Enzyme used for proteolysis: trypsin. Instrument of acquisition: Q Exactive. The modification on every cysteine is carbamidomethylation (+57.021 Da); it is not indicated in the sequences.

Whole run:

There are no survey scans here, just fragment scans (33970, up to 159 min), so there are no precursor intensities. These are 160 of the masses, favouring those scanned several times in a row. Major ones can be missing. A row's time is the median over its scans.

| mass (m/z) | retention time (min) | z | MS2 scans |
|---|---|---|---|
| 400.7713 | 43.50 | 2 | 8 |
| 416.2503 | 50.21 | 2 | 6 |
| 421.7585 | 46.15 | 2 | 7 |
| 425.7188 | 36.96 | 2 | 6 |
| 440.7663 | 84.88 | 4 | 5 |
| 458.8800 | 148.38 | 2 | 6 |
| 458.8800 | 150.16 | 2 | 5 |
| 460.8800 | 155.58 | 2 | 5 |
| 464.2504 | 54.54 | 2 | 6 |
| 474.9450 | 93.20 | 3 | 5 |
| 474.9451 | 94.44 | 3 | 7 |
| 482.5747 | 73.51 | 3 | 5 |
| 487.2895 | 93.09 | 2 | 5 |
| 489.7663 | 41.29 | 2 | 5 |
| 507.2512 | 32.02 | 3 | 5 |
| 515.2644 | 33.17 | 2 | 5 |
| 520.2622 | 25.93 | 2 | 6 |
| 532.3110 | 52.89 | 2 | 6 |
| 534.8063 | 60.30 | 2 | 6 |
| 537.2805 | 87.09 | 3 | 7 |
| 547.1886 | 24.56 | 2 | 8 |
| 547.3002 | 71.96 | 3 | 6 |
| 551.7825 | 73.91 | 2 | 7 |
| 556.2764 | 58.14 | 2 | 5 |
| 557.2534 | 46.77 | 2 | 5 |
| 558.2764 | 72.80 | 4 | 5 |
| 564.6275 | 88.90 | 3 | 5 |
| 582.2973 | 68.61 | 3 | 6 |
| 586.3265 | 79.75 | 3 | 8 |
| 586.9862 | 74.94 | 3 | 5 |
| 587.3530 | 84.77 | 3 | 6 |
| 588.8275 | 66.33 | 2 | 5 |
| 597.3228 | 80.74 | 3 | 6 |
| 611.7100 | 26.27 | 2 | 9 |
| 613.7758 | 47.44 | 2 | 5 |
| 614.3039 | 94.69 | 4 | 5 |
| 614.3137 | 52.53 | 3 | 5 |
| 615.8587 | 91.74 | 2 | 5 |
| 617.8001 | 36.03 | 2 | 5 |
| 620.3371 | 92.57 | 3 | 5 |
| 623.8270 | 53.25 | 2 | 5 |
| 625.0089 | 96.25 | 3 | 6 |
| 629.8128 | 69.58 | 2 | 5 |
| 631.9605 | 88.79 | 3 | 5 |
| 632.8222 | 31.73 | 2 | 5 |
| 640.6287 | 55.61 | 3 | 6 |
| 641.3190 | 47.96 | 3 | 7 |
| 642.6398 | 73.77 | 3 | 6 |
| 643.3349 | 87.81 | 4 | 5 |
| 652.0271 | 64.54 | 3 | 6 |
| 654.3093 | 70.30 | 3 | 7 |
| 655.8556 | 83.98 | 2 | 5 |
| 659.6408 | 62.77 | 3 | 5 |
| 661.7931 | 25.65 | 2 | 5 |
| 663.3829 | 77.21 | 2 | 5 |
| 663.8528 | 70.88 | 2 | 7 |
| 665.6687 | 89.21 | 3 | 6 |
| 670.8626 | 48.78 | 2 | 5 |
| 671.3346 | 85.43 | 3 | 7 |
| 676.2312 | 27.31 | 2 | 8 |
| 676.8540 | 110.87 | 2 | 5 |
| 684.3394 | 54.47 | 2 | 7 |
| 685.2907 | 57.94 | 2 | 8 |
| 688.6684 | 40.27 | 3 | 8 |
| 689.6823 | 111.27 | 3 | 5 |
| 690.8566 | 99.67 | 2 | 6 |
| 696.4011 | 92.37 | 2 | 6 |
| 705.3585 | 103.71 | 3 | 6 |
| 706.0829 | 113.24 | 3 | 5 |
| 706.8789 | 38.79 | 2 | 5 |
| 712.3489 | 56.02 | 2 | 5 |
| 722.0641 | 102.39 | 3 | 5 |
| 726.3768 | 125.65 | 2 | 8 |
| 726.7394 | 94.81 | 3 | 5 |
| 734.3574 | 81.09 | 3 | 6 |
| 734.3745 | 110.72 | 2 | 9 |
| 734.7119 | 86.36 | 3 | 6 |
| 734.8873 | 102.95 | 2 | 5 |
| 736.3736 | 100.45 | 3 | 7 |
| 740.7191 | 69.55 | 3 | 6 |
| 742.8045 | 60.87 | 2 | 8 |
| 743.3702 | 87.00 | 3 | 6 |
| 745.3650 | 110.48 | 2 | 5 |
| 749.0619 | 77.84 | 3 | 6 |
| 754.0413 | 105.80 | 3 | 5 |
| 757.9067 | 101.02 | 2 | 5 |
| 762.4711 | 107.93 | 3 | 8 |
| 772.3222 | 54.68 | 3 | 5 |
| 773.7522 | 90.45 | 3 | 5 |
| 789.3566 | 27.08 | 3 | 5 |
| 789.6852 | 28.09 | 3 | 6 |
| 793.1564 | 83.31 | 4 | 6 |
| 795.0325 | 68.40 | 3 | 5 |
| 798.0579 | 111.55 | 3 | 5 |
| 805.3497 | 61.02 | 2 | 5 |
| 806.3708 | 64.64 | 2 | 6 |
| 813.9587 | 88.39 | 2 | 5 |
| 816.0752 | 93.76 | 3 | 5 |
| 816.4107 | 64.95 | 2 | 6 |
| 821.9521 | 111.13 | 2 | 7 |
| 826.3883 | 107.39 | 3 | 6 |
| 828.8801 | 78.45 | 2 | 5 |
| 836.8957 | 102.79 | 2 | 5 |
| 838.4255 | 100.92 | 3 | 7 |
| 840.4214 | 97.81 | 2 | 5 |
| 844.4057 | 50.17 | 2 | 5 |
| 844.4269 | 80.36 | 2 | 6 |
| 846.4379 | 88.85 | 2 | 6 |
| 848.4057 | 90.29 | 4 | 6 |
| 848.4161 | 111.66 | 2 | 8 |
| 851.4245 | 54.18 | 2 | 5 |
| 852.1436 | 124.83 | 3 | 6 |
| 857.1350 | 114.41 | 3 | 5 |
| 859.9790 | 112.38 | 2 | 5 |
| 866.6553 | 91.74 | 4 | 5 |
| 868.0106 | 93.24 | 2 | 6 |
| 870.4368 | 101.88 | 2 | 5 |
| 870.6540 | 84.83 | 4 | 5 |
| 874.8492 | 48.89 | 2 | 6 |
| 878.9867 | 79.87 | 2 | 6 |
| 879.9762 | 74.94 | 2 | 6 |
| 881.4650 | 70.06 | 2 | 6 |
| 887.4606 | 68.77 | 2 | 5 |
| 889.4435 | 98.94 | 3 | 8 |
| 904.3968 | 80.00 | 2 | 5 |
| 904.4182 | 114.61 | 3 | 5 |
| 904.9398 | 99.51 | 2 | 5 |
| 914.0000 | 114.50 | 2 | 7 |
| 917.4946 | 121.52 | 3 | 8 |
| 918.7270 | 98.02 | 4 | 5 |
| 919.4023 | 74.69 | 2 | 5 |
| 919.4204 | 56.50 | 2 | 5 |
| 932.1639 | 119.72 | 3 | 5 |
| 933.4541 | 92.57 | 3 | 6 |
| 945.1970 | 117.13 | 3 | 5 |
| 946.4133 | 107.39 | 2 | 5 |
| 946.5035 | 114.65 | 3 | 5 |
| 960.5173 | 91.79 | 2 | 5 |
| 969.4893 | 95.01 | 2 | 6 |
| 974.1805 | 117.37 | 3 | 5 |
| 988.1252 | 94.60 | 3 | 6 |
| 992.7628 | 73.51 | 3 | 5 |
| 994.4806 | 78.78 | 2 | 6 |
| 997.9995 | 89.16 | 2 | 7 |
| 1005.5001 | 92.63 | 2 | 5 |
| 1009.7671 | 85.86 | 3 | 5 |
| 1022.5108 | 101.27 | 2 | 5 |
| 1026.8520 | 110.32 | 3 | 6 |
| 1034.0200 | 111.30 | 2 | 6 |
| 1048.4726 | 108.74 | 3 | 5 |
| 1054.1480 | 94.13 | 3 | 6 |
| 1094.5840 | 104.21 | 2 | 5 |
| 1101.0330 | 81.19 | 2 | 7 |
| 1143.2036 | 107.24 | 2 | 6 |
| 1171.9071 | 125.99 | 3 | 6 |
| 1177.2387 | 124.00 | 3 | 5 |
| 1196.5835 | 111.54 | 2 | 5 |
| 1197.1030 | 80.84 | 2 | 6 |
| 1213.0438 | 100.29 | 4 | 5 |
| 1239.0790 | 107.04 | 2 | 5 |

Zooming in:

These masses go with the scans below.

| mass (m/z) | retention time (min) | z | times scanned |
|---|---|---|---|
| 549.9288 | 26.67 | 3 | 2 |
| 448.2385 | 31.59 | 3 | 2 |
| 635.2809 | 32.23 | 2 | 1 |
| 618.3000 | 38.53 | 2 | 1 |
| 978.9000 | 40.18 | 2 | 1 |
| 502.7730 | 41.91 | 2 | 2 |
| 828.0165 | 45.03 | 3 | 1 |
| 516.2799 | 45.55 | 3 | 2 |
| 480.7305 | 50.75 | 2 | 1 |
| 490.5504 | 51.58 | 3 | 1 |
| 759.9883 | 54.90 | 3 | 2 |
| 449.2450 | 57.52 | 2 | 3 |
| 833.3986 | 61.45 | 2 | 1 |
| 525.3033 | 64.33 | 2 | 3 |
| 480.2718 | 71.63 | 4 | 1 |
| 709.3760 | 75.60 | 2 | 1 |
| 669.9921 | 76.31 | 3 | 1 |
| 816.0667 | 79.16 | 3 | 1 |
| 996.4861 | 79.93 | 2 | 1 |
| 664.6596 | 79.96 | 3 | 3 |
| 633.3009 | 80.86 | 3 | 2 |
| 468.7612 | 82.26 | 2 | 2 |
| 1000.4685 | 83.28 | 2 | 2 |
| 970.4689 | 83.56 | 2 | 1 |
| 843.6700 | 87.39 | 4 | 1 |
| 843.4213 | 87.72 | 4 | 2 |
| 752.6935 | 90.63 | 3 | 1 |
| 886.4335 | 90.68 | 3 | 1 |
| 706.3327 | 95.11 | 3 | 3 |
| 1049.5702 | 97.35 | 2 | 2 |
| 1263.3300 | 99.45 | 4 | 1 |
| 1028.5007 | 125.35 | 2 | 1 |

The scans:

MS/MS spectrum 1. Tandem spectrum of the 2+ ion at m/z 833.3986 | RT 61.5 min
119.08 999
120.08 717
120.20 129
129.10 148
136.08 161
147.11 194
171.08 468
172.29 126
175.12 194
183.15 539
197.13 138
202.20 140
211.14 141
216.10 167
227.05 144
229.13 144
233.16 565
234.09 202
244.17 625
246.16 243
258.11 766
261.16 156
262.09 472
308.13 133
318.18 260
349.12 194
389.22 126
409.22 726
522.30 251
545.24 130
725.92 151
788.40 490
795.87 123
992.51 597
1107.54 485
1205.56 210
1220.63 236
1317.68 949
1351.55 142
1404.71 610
Labelled peaks: 175.12 y(1), 246.16 y(2), 409.22 y(3), 522.30 y(4), 992.51 y(8), 1107.54 y(9), 1220.63 y(10), 1317.68 y(11), 1404.71 y(12), 262.09 b(2), 349.12 b(3), 229.13 y(2)-NH3, 234.09 a(2), 183.15 internal-PI-CO, 211.14 internal-PI, 136.08 imm Y
Peptide call: TCSPIDNENIIYAR (99%)
Likely interfering peptide: FLGAAGTQMPTSCVPK, 2+, precursor 832.91. Ions: 147.11 y(1), 244.17 y(2), 261.16 b(2), 318.18 b(3), 389.22 b(4), 788.40 y(7), 1205.56 y(11)

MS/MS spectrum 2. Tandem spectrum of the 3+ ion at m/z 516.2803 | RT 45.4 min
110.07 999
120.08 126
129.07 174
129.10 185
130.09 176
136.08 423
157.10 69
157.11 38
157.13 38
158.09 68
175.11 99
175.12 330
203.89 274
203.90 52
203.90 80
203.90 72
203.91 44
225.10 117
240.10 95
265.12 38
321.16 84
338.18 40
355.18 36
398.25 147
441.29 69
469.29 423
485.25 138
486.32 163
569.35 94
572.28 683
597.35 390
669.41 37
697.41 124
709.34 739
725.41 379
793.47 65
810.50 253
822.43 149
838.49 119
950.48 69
Labelled peaks: 175.12 y(1), 338.18 y(2), 485.25 y(3), 572.28 y(4), 709.34 y(5), 355.18 y(5)++, 822.43 y(6), 950.48 y(7), 398.25 b(4), 469.29 b(5), 597.35 b(6), 725.41 b(7), 838.49 b(8), 157.11 y(1)-H2O, 158.09 y(1)-NH3, 321.16 y(2)-NH3, 441.29 a(5), 569.35 a(6), 697.41 a(7), 810.50 a(8), 129.07 internal-AG, 225.10 internal-HS, 110.07 imm H, 120.08 imm F, 136.08 imm Y
Peptide call: RLAGAQQIHSFYR (99%)

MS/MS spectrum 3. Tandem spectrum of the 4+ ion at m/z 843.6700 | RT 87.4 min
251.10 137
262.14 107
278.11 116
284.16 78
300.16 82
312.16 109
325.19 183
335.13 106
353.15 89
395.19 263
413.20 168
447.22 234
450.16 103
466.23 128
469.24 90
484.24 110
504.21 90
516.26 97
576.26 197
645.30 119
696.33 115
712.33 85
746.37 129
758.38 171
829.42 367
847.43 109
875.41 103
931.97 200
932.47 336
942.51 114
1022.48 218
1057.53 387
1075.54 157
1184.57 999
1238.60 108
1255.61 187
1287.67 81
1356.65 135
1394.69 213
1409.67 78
Labelled peaks: 262.14 y(2), 447.22 y(5), 576.26 y(6), 746.37 y(8), 875.41 y(9), 1022.48 y(10), 1394.69 y(13), 931.97 y(18)++, 847.43 b(8), 1075.54 b(10), 1238.60 b(11), 1409.67 b(13), 932.47 b(26)+++, 516.26 b(5)-H2O, 645.30 b(6)-H2O, 758.38 b(7)-H2O, 829.42 b(8)-H2O, 942.51 b(9)-H2O, 1057.53 b(10)-H2O, 696.33 b(13)-H2O++, 278.11 internal-YN, 300.16 internal-ALD, 325.19 internal-PLN, 335.13 internal-YNG, 450.16 internal-DYNG, 469.24 internal-PLNGS
Peptide call: EPGLHELALDYNGVPLNGSPFKFEAVEGGADK as its M+1 isotope (70%); or EPGLHELALDYNGVPLN(+0.98)GSPFKFEAVEGGADK (10%); or EPGLHELALDYN(+0.98)GVPLNGSPFKFEAVEGGADK (5%); or anything else (15%)

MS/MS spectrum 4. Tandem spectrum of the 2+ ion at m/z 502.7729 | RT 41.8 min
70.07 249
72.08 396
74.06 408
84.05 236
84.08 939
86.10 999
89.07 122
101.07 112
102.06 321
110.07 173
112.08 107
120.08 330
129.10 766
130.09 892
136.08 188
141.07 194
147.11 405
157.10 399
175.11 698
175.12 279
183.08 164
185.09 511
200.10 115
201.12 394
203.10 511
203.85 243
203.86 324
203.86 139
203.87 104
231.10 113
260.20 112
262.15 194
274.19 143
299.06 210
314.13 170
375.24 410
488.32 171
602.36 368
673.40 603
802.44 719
Labelled peaks: 175.12 y(1), 262.15 y(2), 375.24 y(3), 488.32 y(4), 602.36 y(5), 673.40 y(6), 802.44 y(7), 203.10 b(2), 185.09 b(2)-H2O, 314.13 b(3)-H2O, 74.06 a(1), 175.11 a(2), 201.12 internal-LS, 231.10 internal-TE, 84.05 imm E-H2O, 86.10 imm L/I, 102.06 imm E
Peptide call: TTEANLLSR (99%)

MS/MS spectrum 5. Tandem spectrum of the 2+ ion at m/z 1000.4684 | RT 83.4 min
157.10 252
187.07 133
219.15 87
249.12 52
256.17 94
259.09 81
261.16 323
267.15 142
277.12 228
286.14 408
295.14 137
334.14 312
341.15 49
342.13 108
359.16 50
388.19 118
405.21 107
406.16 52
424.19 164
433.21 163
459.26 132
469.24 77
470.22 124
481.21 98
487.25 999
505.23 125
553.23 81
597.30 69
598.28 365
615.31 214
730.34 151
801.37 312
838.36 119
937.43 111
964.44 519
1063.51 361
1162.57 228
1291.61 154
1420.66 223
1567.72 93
Labelled peaks: 261.16 y(2), 487.25 y(4), 615.31 y(5), 730.34 y(6), 801.37 y(7), 964.44 y(8), 1063.51 y(9), 1162.57 y(10), 1291.61 y(11), 1420.66 y(12), 1567.72 y(13), 157.10 b(2), 286.14 b(3), 433.21 b(4), 838.36 b(7), 937.43 b(8), 469.24 y(4)-H2O, 470.22 y(4)-NH3, 597.30 y(5)-H2O, 598.28 y(5)-NH3, 405.21 a(4), 187.07 internal-GE, 249.12 internal-EF-CO, 259.09 internal-EE, 267.15 internal-FF-CO, 277.12 internal-EF, 295.14 internal-FF, 334.14 internal-GEF, 341.15 internal-DQP, 406.16 internal-FEE, 424.19 internal-EFF, 481.21 internal-GEFF, 505.23 internal-FEEV, 553.23 internal-EFFE
Peptide call: VGEFFEEVVYADQPENK (75%); or anything else (25%)

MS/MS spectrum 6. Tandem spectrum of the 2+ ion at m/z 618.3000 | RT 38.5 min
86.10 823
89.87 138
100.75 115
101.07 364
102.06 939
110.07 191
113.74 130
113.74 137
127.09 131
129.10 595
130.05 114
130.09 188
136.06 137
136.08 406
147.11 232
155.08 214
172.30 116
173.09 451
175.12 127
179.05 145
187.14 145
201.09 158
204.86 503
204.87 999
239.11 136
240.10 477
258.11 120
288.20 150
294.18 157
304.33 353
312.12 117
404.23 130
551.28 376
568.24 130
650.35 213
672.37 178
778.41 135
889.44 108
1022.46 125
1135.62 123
Labelled peaks: 147.11 y(1), 294.18 y(2), 551.28 y(4), 650.35 y(5), 778.41 y(6), 201.09 b(2), 129.10 y(1)-H2O, 130.09 y(1)-NH3, 404.23 y(3)-H2O, 889.44 y(7)-NH3, 312.12 b(3)-H2O, 568.24 b(5)-H2O, 102.06 a(1), 173.09 a(2), 101.07 imm Q
Peptide call: EAEQQVEQFK (98%)

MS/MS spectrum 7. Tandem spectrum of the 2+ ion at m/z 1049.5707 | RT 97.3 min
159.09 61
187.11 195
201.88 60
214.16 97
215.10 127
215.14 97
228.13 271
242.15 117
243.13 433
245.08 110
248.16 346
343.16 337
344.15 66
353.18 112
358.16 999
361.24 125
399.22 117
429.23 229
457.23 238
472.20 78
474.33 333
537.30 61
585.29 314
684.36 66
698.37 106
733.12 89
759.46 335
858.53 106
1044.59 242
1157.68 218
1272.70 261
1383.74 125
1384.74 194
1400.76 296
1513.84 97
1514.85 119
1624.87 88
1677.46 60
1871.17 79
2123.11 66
Labelled peaks: 248.16 y(2), 361.24 y(3), 759.46 y(7), 858.53 y(8), 1044.59 y(10), 1157.68 y(11), 1272.70 y(12), 1400.76 y(13), 1513.84 y(14), 243.13 b(2), 358.16 b(3), 457.23 b(4), 585.29 b(5), 698.37 b(6), 1383.74 y(13)-NH3, 1624.87 y(15)-NH3, 215.14 a(2), 429.23 a(4), 187.11 internal-DV-CO, 214.16 internal-QI-CO, 215.10 internal-DV, 228.13 internal-VQ, 242.15 internal-QI, 245.08 internal-ED, 343.16 internal-DVQ, 344.15 internal-EDV, 399.22 internal-LGEV, 472.20 internal-EDVQ, 1384.74 y(13)-NH3 iso1, 1514.85 y(14) iso1
Peptide call: LEDVQIQDLGEVGE(+14.02)VVITK (45%); or anything else (55%)

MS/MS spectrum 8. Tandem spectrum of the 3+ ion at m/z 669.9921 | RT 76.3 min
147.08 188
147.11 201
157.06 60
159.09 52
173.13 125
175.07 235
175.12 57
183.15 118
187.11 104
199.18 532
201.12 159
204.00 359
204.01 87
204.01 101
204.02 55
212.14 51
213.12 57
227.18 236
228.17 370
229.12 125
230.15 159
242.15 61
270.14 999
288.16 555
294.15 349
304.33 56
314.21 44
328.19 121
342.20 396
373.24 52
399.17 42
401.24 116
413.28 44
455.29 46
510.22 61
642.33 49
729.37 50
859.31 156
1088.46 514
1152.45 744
Labelled peaks: 147.11 y(1), 294.15 y(2), 510.22 y(4), 1152.45 y(9), 175.07 b(2), 288.16 b(3), 401.24 b(4), 230.15 y(2)-CH4SO, 1088.46 y(9)-CH4SO, 157.06 b(2)-H2O, 270.14 b(3)-H2O, 147.08 a(2), 373.24 a(4), 173.13 internal-SL-CO, 199.18 internal-LL-CO, 201.12 internal-SL, 227.18 internal-LL, 228.17 internal-VK, 229.12 internal-LD, 314.21 internal-SLL, 328.19 internal-LDV, 342.20 internal-LLD, 399.17 internal-PWD, 455.29 internal-LLLD, 159.09 imm W
Peptide call: SSLLLDVKPWDDETDM(+15.99)K (90%)

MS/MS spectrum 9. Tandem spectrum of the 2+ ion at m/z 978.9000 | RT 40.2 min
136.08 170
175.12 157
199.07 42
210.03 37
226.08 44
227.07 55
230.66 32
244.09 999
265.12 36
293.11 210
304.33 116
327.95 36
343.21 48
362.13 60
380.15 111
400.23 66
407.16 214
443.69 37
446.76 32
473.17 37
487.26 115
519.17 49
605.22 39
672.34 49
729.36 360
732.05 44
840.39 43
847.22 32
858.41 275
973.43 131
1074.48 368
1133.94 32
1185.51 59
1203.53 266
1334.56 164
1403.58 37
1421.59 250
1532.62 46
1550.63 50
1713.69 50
Labelled peaks: 175.12 y(1), 343.21 y(3), 400.23 y(4), 487.26 y(5), 672.34 y(7), 729.36 y(8), 858.41 y(9), 973.43 y(10), 1074.48 y(11), 1203.53 y(12), 1334.56 y(13), 1421.59 y(14), 1550.63 y(15), 1713.69 y(16), 244.09 b(2), 407.16 b(3), 840.39 y(9)-H2O, 1185.51 y(12)-H2O, 1403.58 y(14)-H2O, 1532.62 y(15)-H2O, 226.08 b(2)-H2O, 227.07 b(2)-NH3, 519.17 b(4)-NH3, 605.22 b(5)-H2O, 265.12 internal-YE-CO, 293.11 internal-YE, 362.13 internal-MET, 380.15 internal-YES, 136.08 imm Y
Peptide call: DQYESMETDEGGQSGPAR (99%)

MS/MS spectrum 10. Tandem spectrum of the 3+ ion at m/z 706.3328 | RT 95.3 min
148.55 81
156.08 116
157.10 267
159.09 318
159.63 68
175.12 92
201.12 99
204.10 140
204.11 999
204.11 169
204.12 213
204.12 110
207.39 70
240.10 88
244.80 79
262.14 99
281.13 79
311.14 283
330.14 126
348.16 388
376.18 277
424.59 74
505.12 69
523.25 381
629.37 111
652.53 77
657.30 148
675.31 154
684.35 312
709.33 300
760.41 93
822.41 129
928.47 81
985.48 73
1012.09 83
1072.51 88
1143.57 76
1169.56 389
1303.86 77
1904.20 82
Labelled peaks: nothing assigned
Peptide call: none found

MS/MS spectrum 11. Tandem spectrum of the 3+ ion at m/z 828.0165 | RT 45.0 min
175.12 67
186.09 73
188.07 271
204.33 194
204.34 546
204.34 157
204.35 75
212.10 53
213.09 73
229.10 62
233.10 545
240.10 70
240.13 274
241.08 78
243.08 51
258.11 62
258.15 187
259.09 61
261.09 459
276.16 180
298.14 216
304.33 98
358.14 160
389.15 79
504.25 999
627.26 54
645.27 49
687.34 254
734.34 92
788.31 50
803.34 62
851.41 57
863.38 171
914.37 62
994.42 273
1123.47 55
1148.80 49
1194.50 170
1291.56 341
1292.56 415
Labelled peaks: 276.16 y(2), 504.25 y(4), 734.34 y(6), 863.38 y(7), 994.42 y(8), 1123.47 y(9), 1194.50 y(10), 1291.56 y(11), 261.09 b(2), 389.15 b(3), 258.15 y(2)-H2O, 243.08 b(2)-H2O, 233.10 a(2), 186.09 internal-QG, 229.10 internal-PM, 240.10 internal-EQ-H2O, 241.08 internal-EE-H2O, 258.11 internal-EQ, 259.09 internal-EE, 298.14 internal-EPA, 358.14 internal-EPM, 1292.56 y(11) iso1
Peptide call: MEQGTEEEKEPAEMETEPMEK (99%)

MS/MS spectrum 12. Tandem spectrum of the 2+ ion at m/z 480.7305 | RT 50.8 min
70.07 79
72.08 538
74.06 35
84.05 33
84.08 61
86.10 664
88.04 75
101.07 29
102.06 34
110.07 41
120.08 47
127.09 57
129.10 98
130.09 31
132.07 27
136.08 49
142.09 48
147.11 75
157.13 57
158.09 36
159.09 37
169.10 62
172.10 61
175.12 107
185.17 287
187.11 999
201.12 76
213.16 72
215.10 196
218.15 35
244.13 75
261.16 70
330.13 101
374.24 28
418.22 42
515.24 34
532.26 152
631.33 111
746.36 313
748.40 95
Labelled peaks: 175.12 y(1), 418.22 y(3), 532.26 y(4), 631.33 y(5), 746.36 y(6), 215.10 b(2), 330.13 b(3), 158.09 y(1)-NH3, 515.24 y(4)-NH3, 88.04 a(1), 187.11 a(2), 72.08 imm V, 159.09 imm W
Peptide call: DVDVNGWR (99%)

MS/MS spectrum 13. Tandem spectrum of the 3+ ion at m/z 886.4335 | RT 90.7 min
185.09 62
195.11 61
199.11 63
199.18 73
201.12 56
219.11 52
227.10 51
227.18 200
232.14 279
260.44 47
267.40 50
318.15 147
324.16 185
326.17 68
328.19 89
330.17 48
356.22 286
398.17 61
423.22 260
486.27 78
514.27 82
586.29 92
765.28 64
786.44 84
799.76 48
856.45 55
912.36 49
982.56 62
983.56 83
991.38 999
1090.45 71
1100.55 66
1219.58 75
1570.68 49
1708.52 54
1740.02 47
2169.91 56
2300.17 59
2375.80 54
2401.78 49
Labelled peaks: 232.14 y(2), 765.28 y(6), 991.38 y(8), 1090.45 y(9), 227.18 b(2), 356.22 b(3), 786.44 b(7), 982.56 b(9), 199.18 a(2), 195.11 internal-PP, 199.11 internal-PE-CO, 227.10 internal-PE, 318.15 internal-PGY, 324.16 internal-PPE, 326.17 internal-PEV, 423.22 internal-VPPE, 514.27 internal-PGYPV, 586.29 internal-PPEVY
Peptide call: ILELPGYPVPPEVYVPECEEDGR (90%)

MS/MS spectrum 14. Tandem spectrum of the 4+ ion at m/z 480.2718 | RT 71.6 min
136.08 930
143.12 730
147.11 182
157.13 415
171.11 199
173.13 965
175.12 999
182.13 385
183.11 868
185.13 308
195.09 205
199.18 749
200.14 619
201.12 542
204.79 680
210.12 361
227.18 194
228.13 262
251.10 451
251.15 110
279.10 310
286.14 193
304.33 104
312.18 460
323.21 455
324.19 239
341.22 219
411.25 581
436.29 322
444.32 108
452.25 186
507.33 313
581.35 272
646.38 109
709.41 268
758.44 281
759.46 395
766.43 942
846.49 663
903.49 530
Labelled peaks: 175.12 y(1), 312.18 y(2), 411.25 y(3), 581.35 y(5), 709.41 y(6), 766.43 y(7), 903.49 y(8), 452.25 y(8)++, 228.13 b(2), 341.22 b(3), 210.12 b(2)-H2O, 323.21 b(3)-H2O, 324.19 b(3)-NH3, 436.29 b(4)-H2O, 507.33 b(5)-H2O, 200.14 a(2), 143.12 internal-AV-CO, 157.13 internal-LA-CO, 171.11 internal-AV, 185.13 internal-LA, 195.09 internal-HG, 199.18 internal-LL-CO, 227.18 internal-LL, 251.10 internal-DY-CO, 251.15 internal-LH, 279.10 internal-DY, 286.14 internal-AVD, 136.08 imm Y
Peptide call: QVLLAVDYLHGQGIVHR (99%)

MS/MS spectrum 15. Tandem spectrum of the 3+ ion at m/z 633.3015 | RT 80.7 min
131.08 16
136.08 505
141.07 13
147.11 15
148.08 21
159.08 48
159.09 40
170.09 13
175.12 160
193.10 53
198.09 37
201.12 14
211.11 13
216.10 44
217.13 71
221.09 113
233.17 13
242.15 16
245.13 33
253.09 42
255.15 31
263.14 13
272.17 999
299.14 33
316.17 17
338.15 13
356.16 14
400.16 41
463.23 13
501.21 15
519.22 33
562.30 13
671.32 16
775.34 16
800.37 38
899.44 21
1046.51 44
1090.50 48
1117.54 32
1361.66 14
Labelled peaks: 175.12 y(1), 272.17 y(2), 671.32 y(5), 800.37 y(6), 899.44 y(7), 1046.51 y(8), 1117.54 y(9), 1361.66 y(11), 221.09 b(2), 255.15 y(2)-NH3, 519.22 b(6)-H2O, 193.10 a(2), 131.08 internal-GT-CO, 141.07 internal-GT-H2O, 159.08 internal-GT, 198.09 internal-GTG-H2O, 216.10 internal-GTG, 217.13 internal-PF-CO, 245.13 internal-PF, 253.09 internal-HD, 316.17 internal-PFA, 400.16 internal-FHD, 463.23 internal-PFAF, 562.30 internal-PFAFV, 136.08 imm Y
Peptide call: YGTGGTPFAFVEFHDPR (99%)

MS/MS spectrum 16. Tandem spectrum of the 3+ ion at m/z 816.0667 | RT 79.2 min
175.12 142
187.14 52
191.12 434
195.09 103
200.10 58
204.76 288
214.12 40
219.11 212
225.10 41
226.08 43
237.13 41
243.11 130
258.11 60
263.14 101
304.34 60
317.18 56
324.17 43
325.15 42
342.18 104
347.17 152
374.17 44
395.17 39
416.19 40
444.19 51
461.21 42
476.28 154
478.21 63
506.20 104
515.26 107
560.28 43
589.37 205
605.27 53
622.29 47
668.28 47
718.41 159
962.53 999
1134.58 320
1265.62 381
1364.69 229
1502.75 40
Labelled peaks: 175.12 y(1), 476.28 y(4), 589.37 y(5), 718.41 y(6), 962.53 y(8), 1134.58 y(10), 1265.62 y(11), 1364.69 y(12), 219.11 b(2), 347.17 b(3), 461.21 b(4), 560.28 b(5), 444.19 b(4)-NH3, 191.12 a(2), 195.09 internal-GH, 200.10 internal-AQ, 214.12 internal-NV, 237.13 internal-HV, 243.11 internal-QN, 258.11 internal-QE, 342.18 internal-QNV, 374.17 internal-PFE, 395.17 internal-EAGH
Peptide call: FAQNVQEAGHVMGDPFEISTLR (99%)

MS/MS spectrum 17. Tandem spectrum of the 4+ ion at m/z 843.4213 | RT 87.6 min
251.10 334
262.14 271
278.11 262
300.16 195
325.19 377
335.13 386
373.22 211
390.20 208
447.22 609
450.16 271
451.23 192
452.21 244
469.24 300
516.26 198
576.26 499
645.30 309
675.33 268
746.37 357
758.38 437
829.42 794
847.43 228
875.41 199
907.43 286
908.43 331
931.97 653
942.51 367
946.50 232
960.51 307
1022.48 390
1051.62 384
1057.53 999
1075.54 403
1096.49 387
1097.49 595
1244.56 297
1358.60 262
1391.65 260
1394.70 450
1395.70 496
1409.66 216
Labelled peaks: 262.14 y(2), 390.20 y(4), 447.22 y(5), 576.26 y(6), 675.33 y(7), 746.37 y(8), 875.41 y(9), 1022.48 y(10), 1394.70 y(13), 931.97 y(18)++, 847.43 b(8), 960.51 b(9), 1075.54 b(10), 1409.66 b(13), 516.26 b(5)-H2O, 645.30 b(6)-H2O, 758.38 b(7)-H2O, 829.42 b(8)-H2O, 942.51 b(9)-H2O, 1057.53 b(10)-H2O, 1391.65 b(13)-H2O, 278.11 internal-YN, 300.16 internal-ALD, 325.19 internal-PLN, 335.13 internal-YNG, 373.22 internal-PFK, 450.16 internal-DYNG, 451.23 internal-HELA, 469.24 internal-PLNGS, 1395.70 y(13) iso1
Peptide call: EPGLHELALDYNGVPLNGSPFKFEAVEGGADK (90%)

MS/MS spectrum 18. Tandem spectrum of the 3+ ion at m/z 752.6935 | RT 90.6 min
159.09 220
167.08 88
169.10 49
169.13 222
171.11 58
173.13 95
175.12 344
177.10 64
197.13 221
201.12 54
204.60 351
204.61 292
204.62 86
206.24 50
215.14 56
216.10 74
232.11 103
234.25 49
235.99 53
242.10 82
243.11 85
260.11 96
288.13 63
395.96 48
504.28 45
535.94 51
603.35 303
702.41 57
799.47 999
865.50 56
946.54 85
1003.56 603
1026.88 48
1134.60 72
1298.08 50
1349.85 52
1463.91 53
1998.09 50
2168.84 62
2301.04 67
Labelled peaks: 175.12 y(1), 504.28 y(4), 603.35 y(5), 702.41 y(6), 799.47 y(7), 946.54 y(8), 1003.56 y(9), 1134.60 y(10), 260.11 b(2), 242.10 b(2)-H2O, 232.11 a(2), 169.13 internal-PV-CO, 173.13 internal-VT-CO, 197.13 internal-PV, 201.12 internal-VT, 216.10 internal-TN, 243.11 internal-NQ, 288.13 internal-TW, 159.09 imm W
Peptide call: QMMTTWTNQMGFPVVTVER (99%)

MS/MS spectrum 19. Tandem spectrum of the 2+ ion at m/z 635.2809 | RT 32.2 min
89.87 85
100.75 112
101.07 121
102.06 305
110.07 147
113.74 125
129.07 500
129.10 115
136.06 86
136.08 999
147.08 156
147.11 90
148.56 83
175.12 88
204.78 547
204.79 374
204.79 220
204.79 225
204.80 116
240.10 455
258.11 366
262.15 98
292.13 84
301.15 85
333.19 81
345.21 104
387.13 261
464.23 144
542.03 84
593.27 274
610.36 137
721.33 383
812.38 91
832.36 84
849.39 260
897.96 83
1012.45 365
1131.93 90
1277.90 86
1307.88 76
Labelled peaks: 175.12 y(1), 262.15 y(2), 333.19 y(3), 464.23 y(4), 593.27 y(5), 721.33 y(6), 849.39 y(7), 1012.45 y(8), 258.11 b(2), 832.36 y(7)-NH3, 240.10 b(2)-H2O, 102.06 a(1), 292.13 internal-QY, 101.07 imm Q, 136.08 imm Y
Peptide call: EQYQQEMASR (99%)

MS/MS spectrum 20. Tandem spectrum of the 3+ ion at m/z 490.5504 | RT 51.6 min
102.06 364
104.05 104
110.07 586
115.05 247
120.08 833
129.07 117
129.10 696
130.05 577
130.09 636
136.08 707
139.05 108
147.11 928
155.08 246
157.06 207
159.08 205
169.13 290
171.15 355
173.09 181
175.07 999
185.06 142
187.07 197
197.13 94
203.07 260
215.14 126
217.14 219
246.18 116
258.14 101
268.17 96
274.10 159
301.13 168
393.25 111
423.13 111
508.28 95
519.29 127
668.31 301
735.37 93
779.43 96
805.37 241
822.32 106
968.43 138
Labelled peaks: 147.11 y(1), 246.18 y(2), 393.25 y(3), 197.13 y(3)++, 508.28 y(4), 668.31 y(5), 805.37 y(6), 968.43 y(7), 203.07 b(2), 129.10 y(1)-H2O, 130.09 y(1)-NH3, 185.06 b(2)-H2O, 175.07 a(2), 159.08 internal-GE-CO, 187.07 internal-GE, 274.10 internal-SGE, 301.13 internal-YH, 423.13 internal-CDF, 102.06 imm E, 110.07 imm H, 120.08 imm F, 136.08 imm Y
Peptide call: DSGEIYHCDFVK (99%)

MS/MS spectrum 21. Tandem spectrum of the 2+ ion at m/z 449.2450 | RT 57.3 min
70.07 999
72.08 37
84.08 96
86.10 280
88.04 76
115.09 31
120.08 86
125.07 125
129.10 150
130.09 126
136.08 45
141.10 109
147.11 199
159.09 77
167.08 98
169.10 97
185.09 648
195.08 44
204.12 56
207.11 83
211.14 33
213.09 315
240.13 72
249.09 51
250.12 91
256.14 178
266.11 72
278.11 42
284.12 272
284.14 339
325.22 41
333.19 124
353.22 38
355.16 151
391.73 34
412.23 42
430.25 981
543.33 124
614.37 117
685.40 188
Labelled peaks: 147.11 y(1), 333.19 y(2), 430.25 y(3), 543.33 y(4), 614.37 y(5), 685.40 y(6), 391.73 y(7)++, 213.09 b(2), 284.12 b(3), 355.16 b(4), 129.10 y(1)-H2O, 130.09 y(1)-NH3, 412.23 y(3)-H2O, 195.08 b(2)-H2O, 266.11 b(3)-H2O, 88.04 a(1), 185.09 a(2), 141.10 internal-PA-CO, 169.10 internal-PA, 211.14 internal-IP, 240.13 internal-PAA, 256.14 internal-PW-CO, 284.14 internal-PW, 353.22 internal-PAAI, 70.07 imm P, 84.08 imm K-NH3, 86.10 imm L/I, 159.09 imm W
Peptide call: DPAAIPWK (99%)

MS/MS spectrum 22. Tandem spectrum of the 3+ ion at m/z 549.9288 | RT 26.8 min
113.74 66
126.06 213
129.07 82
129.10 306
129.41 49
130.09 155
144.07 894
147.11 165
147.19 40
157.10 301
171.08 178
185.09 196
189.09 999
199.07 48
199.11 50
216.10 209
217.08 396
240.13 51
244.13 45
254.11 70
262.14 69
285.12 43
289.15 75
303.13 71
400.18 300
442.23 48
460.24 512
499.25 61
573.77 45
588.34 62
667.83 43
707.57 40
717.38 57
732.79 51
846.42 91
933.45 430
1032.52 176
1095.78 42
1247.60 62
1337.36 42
Labelled peaks: 147.11 y(1), 262.14 y(2), 460.24 y(4), 588.34 y(5), 717.38 y(6), 846.42 y(7), 933.45 y(8), 1032.52 y(9), 1247.60 y(11), 667.83 y(12)++, 217.08 b(2), 129.10 y(1)-H2O, 130.09 y(1)-NH3, 244.13 y(2)-H2O, 442.23 y(4)-H2O, 199.07 b(2)-H2O, 189.09 a(2), 157.10 internal-PS-CO, 185.09 internal-PS, 199.11 internal-TP, 216.10 internal-SQ, 285.12 internal-SSQ-H2O, 303.13 internal-SSQ, 400.18 internal-PSSQ, 499.25 internal-PSSQV
Peptide call: DTPSSQVSEEKPTDK (99%)

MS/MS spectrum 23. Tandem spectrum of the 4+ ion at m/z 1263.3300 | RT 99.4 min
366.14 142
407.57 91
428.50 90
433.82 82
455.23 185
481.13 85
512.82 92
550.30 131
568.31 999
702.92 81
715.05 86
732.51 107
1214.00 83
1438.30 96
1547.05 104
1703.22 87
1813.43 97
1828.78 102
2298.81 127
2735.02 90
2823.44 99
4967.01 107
Labelled peaks: nothing assigned
Peptide call: not identified

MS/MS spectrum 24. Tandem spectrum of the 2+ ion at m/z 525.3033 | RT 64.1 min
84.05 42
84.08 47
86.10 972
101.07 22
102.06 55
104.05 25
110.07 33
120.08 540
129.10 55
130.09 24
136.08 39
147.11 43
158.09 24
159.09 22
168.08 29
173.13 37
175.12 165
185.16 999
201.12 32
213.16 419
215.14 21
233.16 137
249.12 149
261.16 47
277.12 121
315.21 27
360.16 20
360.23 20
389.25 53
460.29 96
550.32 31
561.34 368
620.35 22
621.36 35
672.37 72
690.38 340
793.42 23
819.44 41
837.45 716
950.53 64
Labelled peaks: 175.12 y(1), 389.25 y(3), 460.29 y(4), 561.34 y(5), 690.38 y(6), 837.45 y(7), 950.53 y(8), 213.16 b(2), 360.23 b(3), 158.09 y(1)-NH3, 672.37 y(6)-H2O, 819.44 y(7)-H2O, 185.16 a(2), 215.14 internal-TL, 233.16 internal-LF-CO, 249.12 internal-FE-CO, 261.16 internal-LF, 277.12 internal-FE, 84.05 imm E-H2O, 86.10 imm L/I, 102.06 imm E, 120.08 imm F
Peptide call: VLFETATLR (99%)

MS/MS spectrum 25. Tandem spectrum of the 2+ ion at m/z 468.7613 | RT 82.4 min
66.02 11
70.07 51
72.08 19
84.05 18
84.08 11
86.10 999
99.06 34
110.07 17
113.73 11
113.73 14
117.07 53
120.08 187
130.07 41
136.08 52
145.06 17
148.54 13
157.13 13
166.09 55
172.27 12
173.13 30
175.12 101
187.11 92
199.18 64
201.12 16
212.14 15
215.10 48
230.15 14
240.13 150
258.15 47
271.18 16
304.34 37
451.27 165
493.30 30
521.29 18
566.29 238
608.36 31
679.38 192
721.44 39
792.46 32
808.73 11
Labelled peaks: 175.12 y(1), 451.27 y(3), 566.29 y(4), 679.38 y(5), 792.46 y(6), 145.06 b(2), 258.15 b(3), 271.18 y(2)-NH3, 240.13 b(3)-H2O, 117.07 a(2), 230.15 a(3), 173.13 internal-SL-CO, 201.12 internal-SL, 86.10 imm L/I, 136.08 imm Y
Peptide call: GSLLDYLR (95%)

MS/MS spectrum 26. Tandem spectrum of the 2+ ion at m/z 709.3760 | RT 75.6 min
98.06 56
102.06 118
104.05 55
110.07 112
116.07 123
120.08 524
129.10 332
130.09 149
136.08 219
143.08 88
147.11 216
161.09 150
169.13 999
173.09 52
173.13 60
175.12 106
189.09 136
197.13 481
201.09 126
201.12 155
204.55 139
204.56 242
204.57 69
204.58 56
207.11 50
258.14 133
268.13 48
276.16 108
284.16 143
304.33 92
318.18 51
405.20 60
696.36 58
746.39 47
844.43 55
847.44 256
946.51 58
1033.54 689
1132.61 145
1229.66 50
Labelled peaks: 147.11 y(1), 276.16 y(2), 405.20 y(3), 746.39 y(6), 847.44 y(7), 946.51 y(8), 1033.54 y(9), 1132.61 y(10), 1229.66 y(11), 189.09 b(2), 129.10 y(1)-H2O, 130.09 y(1)-NH3, 268.13 b(3)-H2O, 161.09 a(2), 258.14 a(3), 284.16 internal-PVS, 102.06 imm E
Peptide call: STPVSVTDLLEEK (99%)

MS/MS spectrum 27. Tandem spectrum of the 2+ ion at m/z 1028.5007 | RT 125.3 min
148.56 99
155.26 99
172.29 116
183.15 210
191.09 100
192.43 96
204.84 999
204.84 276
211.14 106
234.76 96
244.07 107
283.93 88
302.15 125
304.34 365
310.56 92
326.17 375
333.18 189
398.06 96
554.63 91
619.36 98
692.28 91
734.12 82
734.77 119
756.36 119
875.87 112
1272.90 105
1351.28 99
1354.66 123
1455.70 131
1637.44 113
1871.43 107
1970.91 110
Labelled peaks: 333.18 y(3), 756.36 y(6), 1354.66 y(11), 1455.70 y(12), 302.15 b(3)
Peptide call: GFPLDATIDQLEEFFADK (90%)

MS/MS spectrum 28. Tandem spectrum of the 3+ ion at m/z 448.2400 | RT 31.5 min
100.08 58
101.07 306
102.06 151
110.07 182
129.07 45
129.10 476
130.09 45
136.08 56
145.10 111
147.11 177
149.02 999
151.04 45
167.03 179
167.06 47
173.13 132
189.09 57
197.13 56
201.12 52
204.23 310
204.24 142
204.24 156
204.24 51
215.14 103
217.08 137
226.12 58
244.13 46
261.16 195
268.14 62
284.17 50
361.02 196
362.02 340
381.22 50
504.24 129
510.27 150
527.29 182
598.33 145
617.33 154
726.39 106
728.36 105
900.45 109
Labelled peaks: 147.11 y(1), 261.16 y(2), 504.24 y(4), 617.33 y(5), 527.29 b(4), 598.33 b(5), 726.39 b(6), 129.10 y(1)-H2O, 130.09 y(1)-NH3, 244.13 y(2)-NH3, 728.36 y(6)-NH3, 268.14 b(2)-NH3, 381.22 b(3)-NH3, 510.27 b(4)-NH3, 101.07 a(1), 102.06 imm E
Peptide call: QRLEAQLNENK (99%)

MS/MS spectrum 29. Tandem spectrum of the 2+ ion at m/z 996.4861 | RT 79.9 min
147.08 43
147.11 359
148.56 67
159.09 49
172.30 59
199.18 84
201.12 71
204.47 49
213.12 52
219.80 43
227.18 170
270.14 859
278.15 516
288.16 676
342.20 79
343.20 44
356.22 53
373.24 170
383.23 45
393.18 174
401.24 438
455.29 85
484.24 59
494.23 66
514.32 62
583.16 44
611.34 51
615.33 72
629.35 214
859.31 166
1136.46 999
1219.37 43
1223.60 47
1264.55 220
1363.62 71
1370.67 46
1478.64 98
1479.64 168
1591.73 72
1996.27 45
Compared with scan 8, this peptide measures about 16.00 Da lighter. Recurring here: scan 8's b(3), b(4) and y(1). Shifted by that mass: that scan's y(2) to 278.15, y(4) to 494.23, y(9) to 1136.46.
Labelled peaks: 147.11 y(1), 278.15 y(2), 393.18 y(3), 494.23 y(4), 1136.46 y(9), 1264.55 y(10), 1363.62 y(11), 1478.64 y(12), 1591.73 y(13), 288.16 b(3), 401.24 b(4), 514.32 b(5), 629.35 b(6), 270.14 b(3)-H2O, 383.23 b(4)-H2O, 611.34 b(6)-H2O, 147.08 a(2), 373.24 a(4), 199.18 internal-LL-CO, 201.12 internal-SL, 227.18 internal-LL, 342.20 internal-LLD, 343.20 internal-DVK, 455.29 internal-LLLD, 159.09 imm W, 1479.64 y(12) iso1
Peptide call: SSLLLDVKPWDDETDMK (99%)

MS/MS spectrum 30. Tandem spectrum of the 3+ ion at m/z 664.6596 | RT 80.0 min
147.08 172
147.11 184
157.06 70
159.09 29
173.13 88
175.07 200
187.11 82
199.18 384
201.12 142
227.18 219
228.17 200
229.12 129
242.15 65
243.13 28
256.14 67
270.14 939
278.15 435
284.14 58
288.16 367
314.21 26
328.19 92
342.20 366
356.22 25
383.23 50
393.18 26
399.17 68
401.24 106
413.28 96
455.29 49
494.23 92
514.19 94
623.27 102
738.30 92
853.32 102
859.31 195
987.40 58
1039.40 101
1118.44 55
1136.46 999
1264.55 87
Same neutral mass as scan 29, at another charge and at about the same time. The peaks in common include that scan's b(3), b(4), y(1), y(2), y(3), y(4), y(9) and y(10).
Labelled peaks: 147.11 y(1), 278.15 y(2), 393.18 y(3), 494.23 y(4), 623.27 y(5), 738.30 y(6), 853.32 y(7), 1039.40 y(8), 1136.46 y(9), 1264.55 y(10), 175.07 b(2), 288.16 b(3), 401.24 b(4), 1118.44 y(9)-H2O, 157.06 b(2)-H2O, 270.14 b(3)-H2O, 383.23 b(4)-H2O, 147.08 a(2), 173.13 internal-SL-CO, 199.18 internal-LL-CO, 201.12 internal-SL, 227.18 internal-LL, 228.17 internal-VK, 229.12 internal-LD, 256.14 internal-PW-CO, 284.14 internal-PW, 314.21 internal-SLL, 328.19 internal-LDV, 342.20 internal-LLD, 399.17 internal-PWD, 455.29 internal-LLLD, 514.19 internal-PWDD, 159.09 imm W
Peptide call: SSLLLDVKPWDDETDMK (99%)

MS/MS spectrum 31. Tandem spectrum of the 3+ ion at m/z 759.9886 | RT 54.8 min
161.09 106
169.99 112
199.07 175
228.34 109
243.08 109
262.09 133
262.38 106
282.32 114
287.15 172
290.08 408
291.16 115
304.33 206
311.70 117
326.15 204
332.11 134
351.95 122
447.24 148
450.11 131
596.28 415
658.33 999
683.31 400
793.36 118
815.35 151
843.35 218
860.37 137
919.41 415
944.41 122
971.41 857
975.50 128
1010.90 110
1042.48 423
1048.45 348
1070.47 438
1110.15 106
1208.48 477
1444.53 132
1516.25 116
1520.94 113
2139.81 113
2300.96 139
Labelled peaks: 447.24 y(3), 658.33 y(5), 919.41 y(7), 1048.45 y(8), 1208.48 y(9), 596.28 b(4), 683.31 b(5), 843.35 b(6), 971.41 b(7), 1070.47 b(8), 287.15 b(2)-NH3, 815.35 a(6), 1042.48 a(8), 262.09 internal-CT, 290.08 internal-CE, 326.15 internal-PNN, 450.11 internal-CEC
Peptide call: FRYESCQVCECTPNNWK (99%)

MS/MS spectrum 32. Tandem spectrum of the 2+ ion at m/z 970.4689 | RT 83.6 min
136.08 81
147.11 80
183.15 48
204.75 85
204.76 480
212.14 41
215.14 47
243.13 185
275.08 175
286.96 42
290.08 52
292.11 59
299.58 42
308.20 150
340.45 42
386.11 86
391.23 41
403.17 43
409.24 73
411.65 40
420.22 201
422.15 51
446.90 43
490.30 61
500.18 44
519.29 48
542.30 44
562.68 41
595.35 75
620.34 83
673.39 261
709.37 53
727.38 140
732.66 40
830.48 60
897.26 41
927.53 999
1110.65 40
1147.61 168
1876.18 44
Labelled peaks: 147.11 y(1), 420.22 y(3), 519.29 y(4), 620.34 y(5), 830.48 y(7), 927.53 y(8), 1147.61 y(10), 243.13 b(2), 403.17 b(3), 500.18 b(4)-NH3, 215.14 a(2), 275.08 internal-CN, 290.08 internal-EC, 308.20 internal-PPI, 409.24 internal-PPIT, 422.15 internal-CNF, 595.35 internal-PPITVS, 136.08 imm Y
Peptide call: IECNFEGYPPITVSWK (99%)

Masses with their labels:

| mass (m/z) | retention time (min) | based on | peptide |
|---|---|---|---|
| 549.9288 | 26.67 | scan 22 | DTPSSQVSEEKPTDK |
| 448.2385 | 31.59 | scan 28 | QRLEAQLNENK |
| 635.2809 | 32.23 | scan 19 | EQYQQEMASR |
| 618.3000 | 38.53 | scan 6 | EAEQQVEQFK |
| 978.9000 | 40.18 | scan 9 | DQYESMETDEGGQSGPAR |
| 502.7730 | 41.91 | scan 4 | TTEANLLSR |
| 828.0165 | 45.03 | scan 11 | MEQGTEEEKEPAEMETEPMEK |
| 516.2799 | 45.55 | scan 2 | RLAGAQQIHSFYR |
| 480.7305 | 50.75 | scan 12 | DVDVNGWR |
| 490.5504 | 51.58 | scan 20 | DSGEIYHCDFVK |
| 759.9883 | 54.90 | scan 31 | FRYESCQVCECTPNNWK |
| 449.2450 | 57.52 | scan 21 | DPAAIPWK |
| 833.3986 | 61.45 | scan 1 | TCSPIDNENIIYAR |
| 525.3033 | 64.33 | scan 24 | VLFETATLR |
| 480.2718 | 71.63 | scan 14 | QVLLAVDYLHGQGIVHR |
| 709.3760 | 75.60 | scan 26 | STPVSVTDLLEEK |
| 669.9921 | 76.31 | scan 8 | SSLLLDVKPWDDETDM(+15.99)K |
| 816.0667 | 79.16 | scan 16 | FAQNVQEAGHVMGDPFEISTLR |
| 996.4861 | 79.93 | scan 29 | SSLLLDVKPWDDETDMK |
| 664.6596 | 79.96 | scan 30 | SSLLLDVKPWDDETDMK |
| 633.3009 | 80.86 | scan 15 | YGTGGTPFAFVEFHDPR |
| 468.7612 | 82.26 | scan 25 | GSLLDYLR |
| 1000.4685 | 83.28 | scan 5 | VGEFFEEVVYADQPENK (uncertain) |
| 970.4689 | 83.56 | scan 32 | IECNFEGYPPITVSWK |
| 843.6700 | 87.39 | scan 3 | EPGLHELALDYNGVPLNGSPFKFEAVEGGADK as its M+1 isotope (modification uncertain) |
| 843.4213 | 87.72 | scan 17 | EPGLHELALDYNGVPLNGSPFKFEAVEGGADK |
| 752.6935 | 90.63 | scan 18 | QMMTTWTNQMGFPVVTVER |
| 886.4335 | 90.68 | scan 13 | ILELPGYPVPPEVYVPECEEDGR |
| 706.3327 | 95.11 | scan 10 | unassigned |
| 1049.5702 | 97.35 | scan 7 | LEDVQIQDLGEVGE(+14.02)VVITK (only a guess) |
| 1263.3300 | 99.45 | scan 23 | unassigned |
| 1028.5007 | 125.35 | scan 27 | GFPLDATIDQLEEFFADK |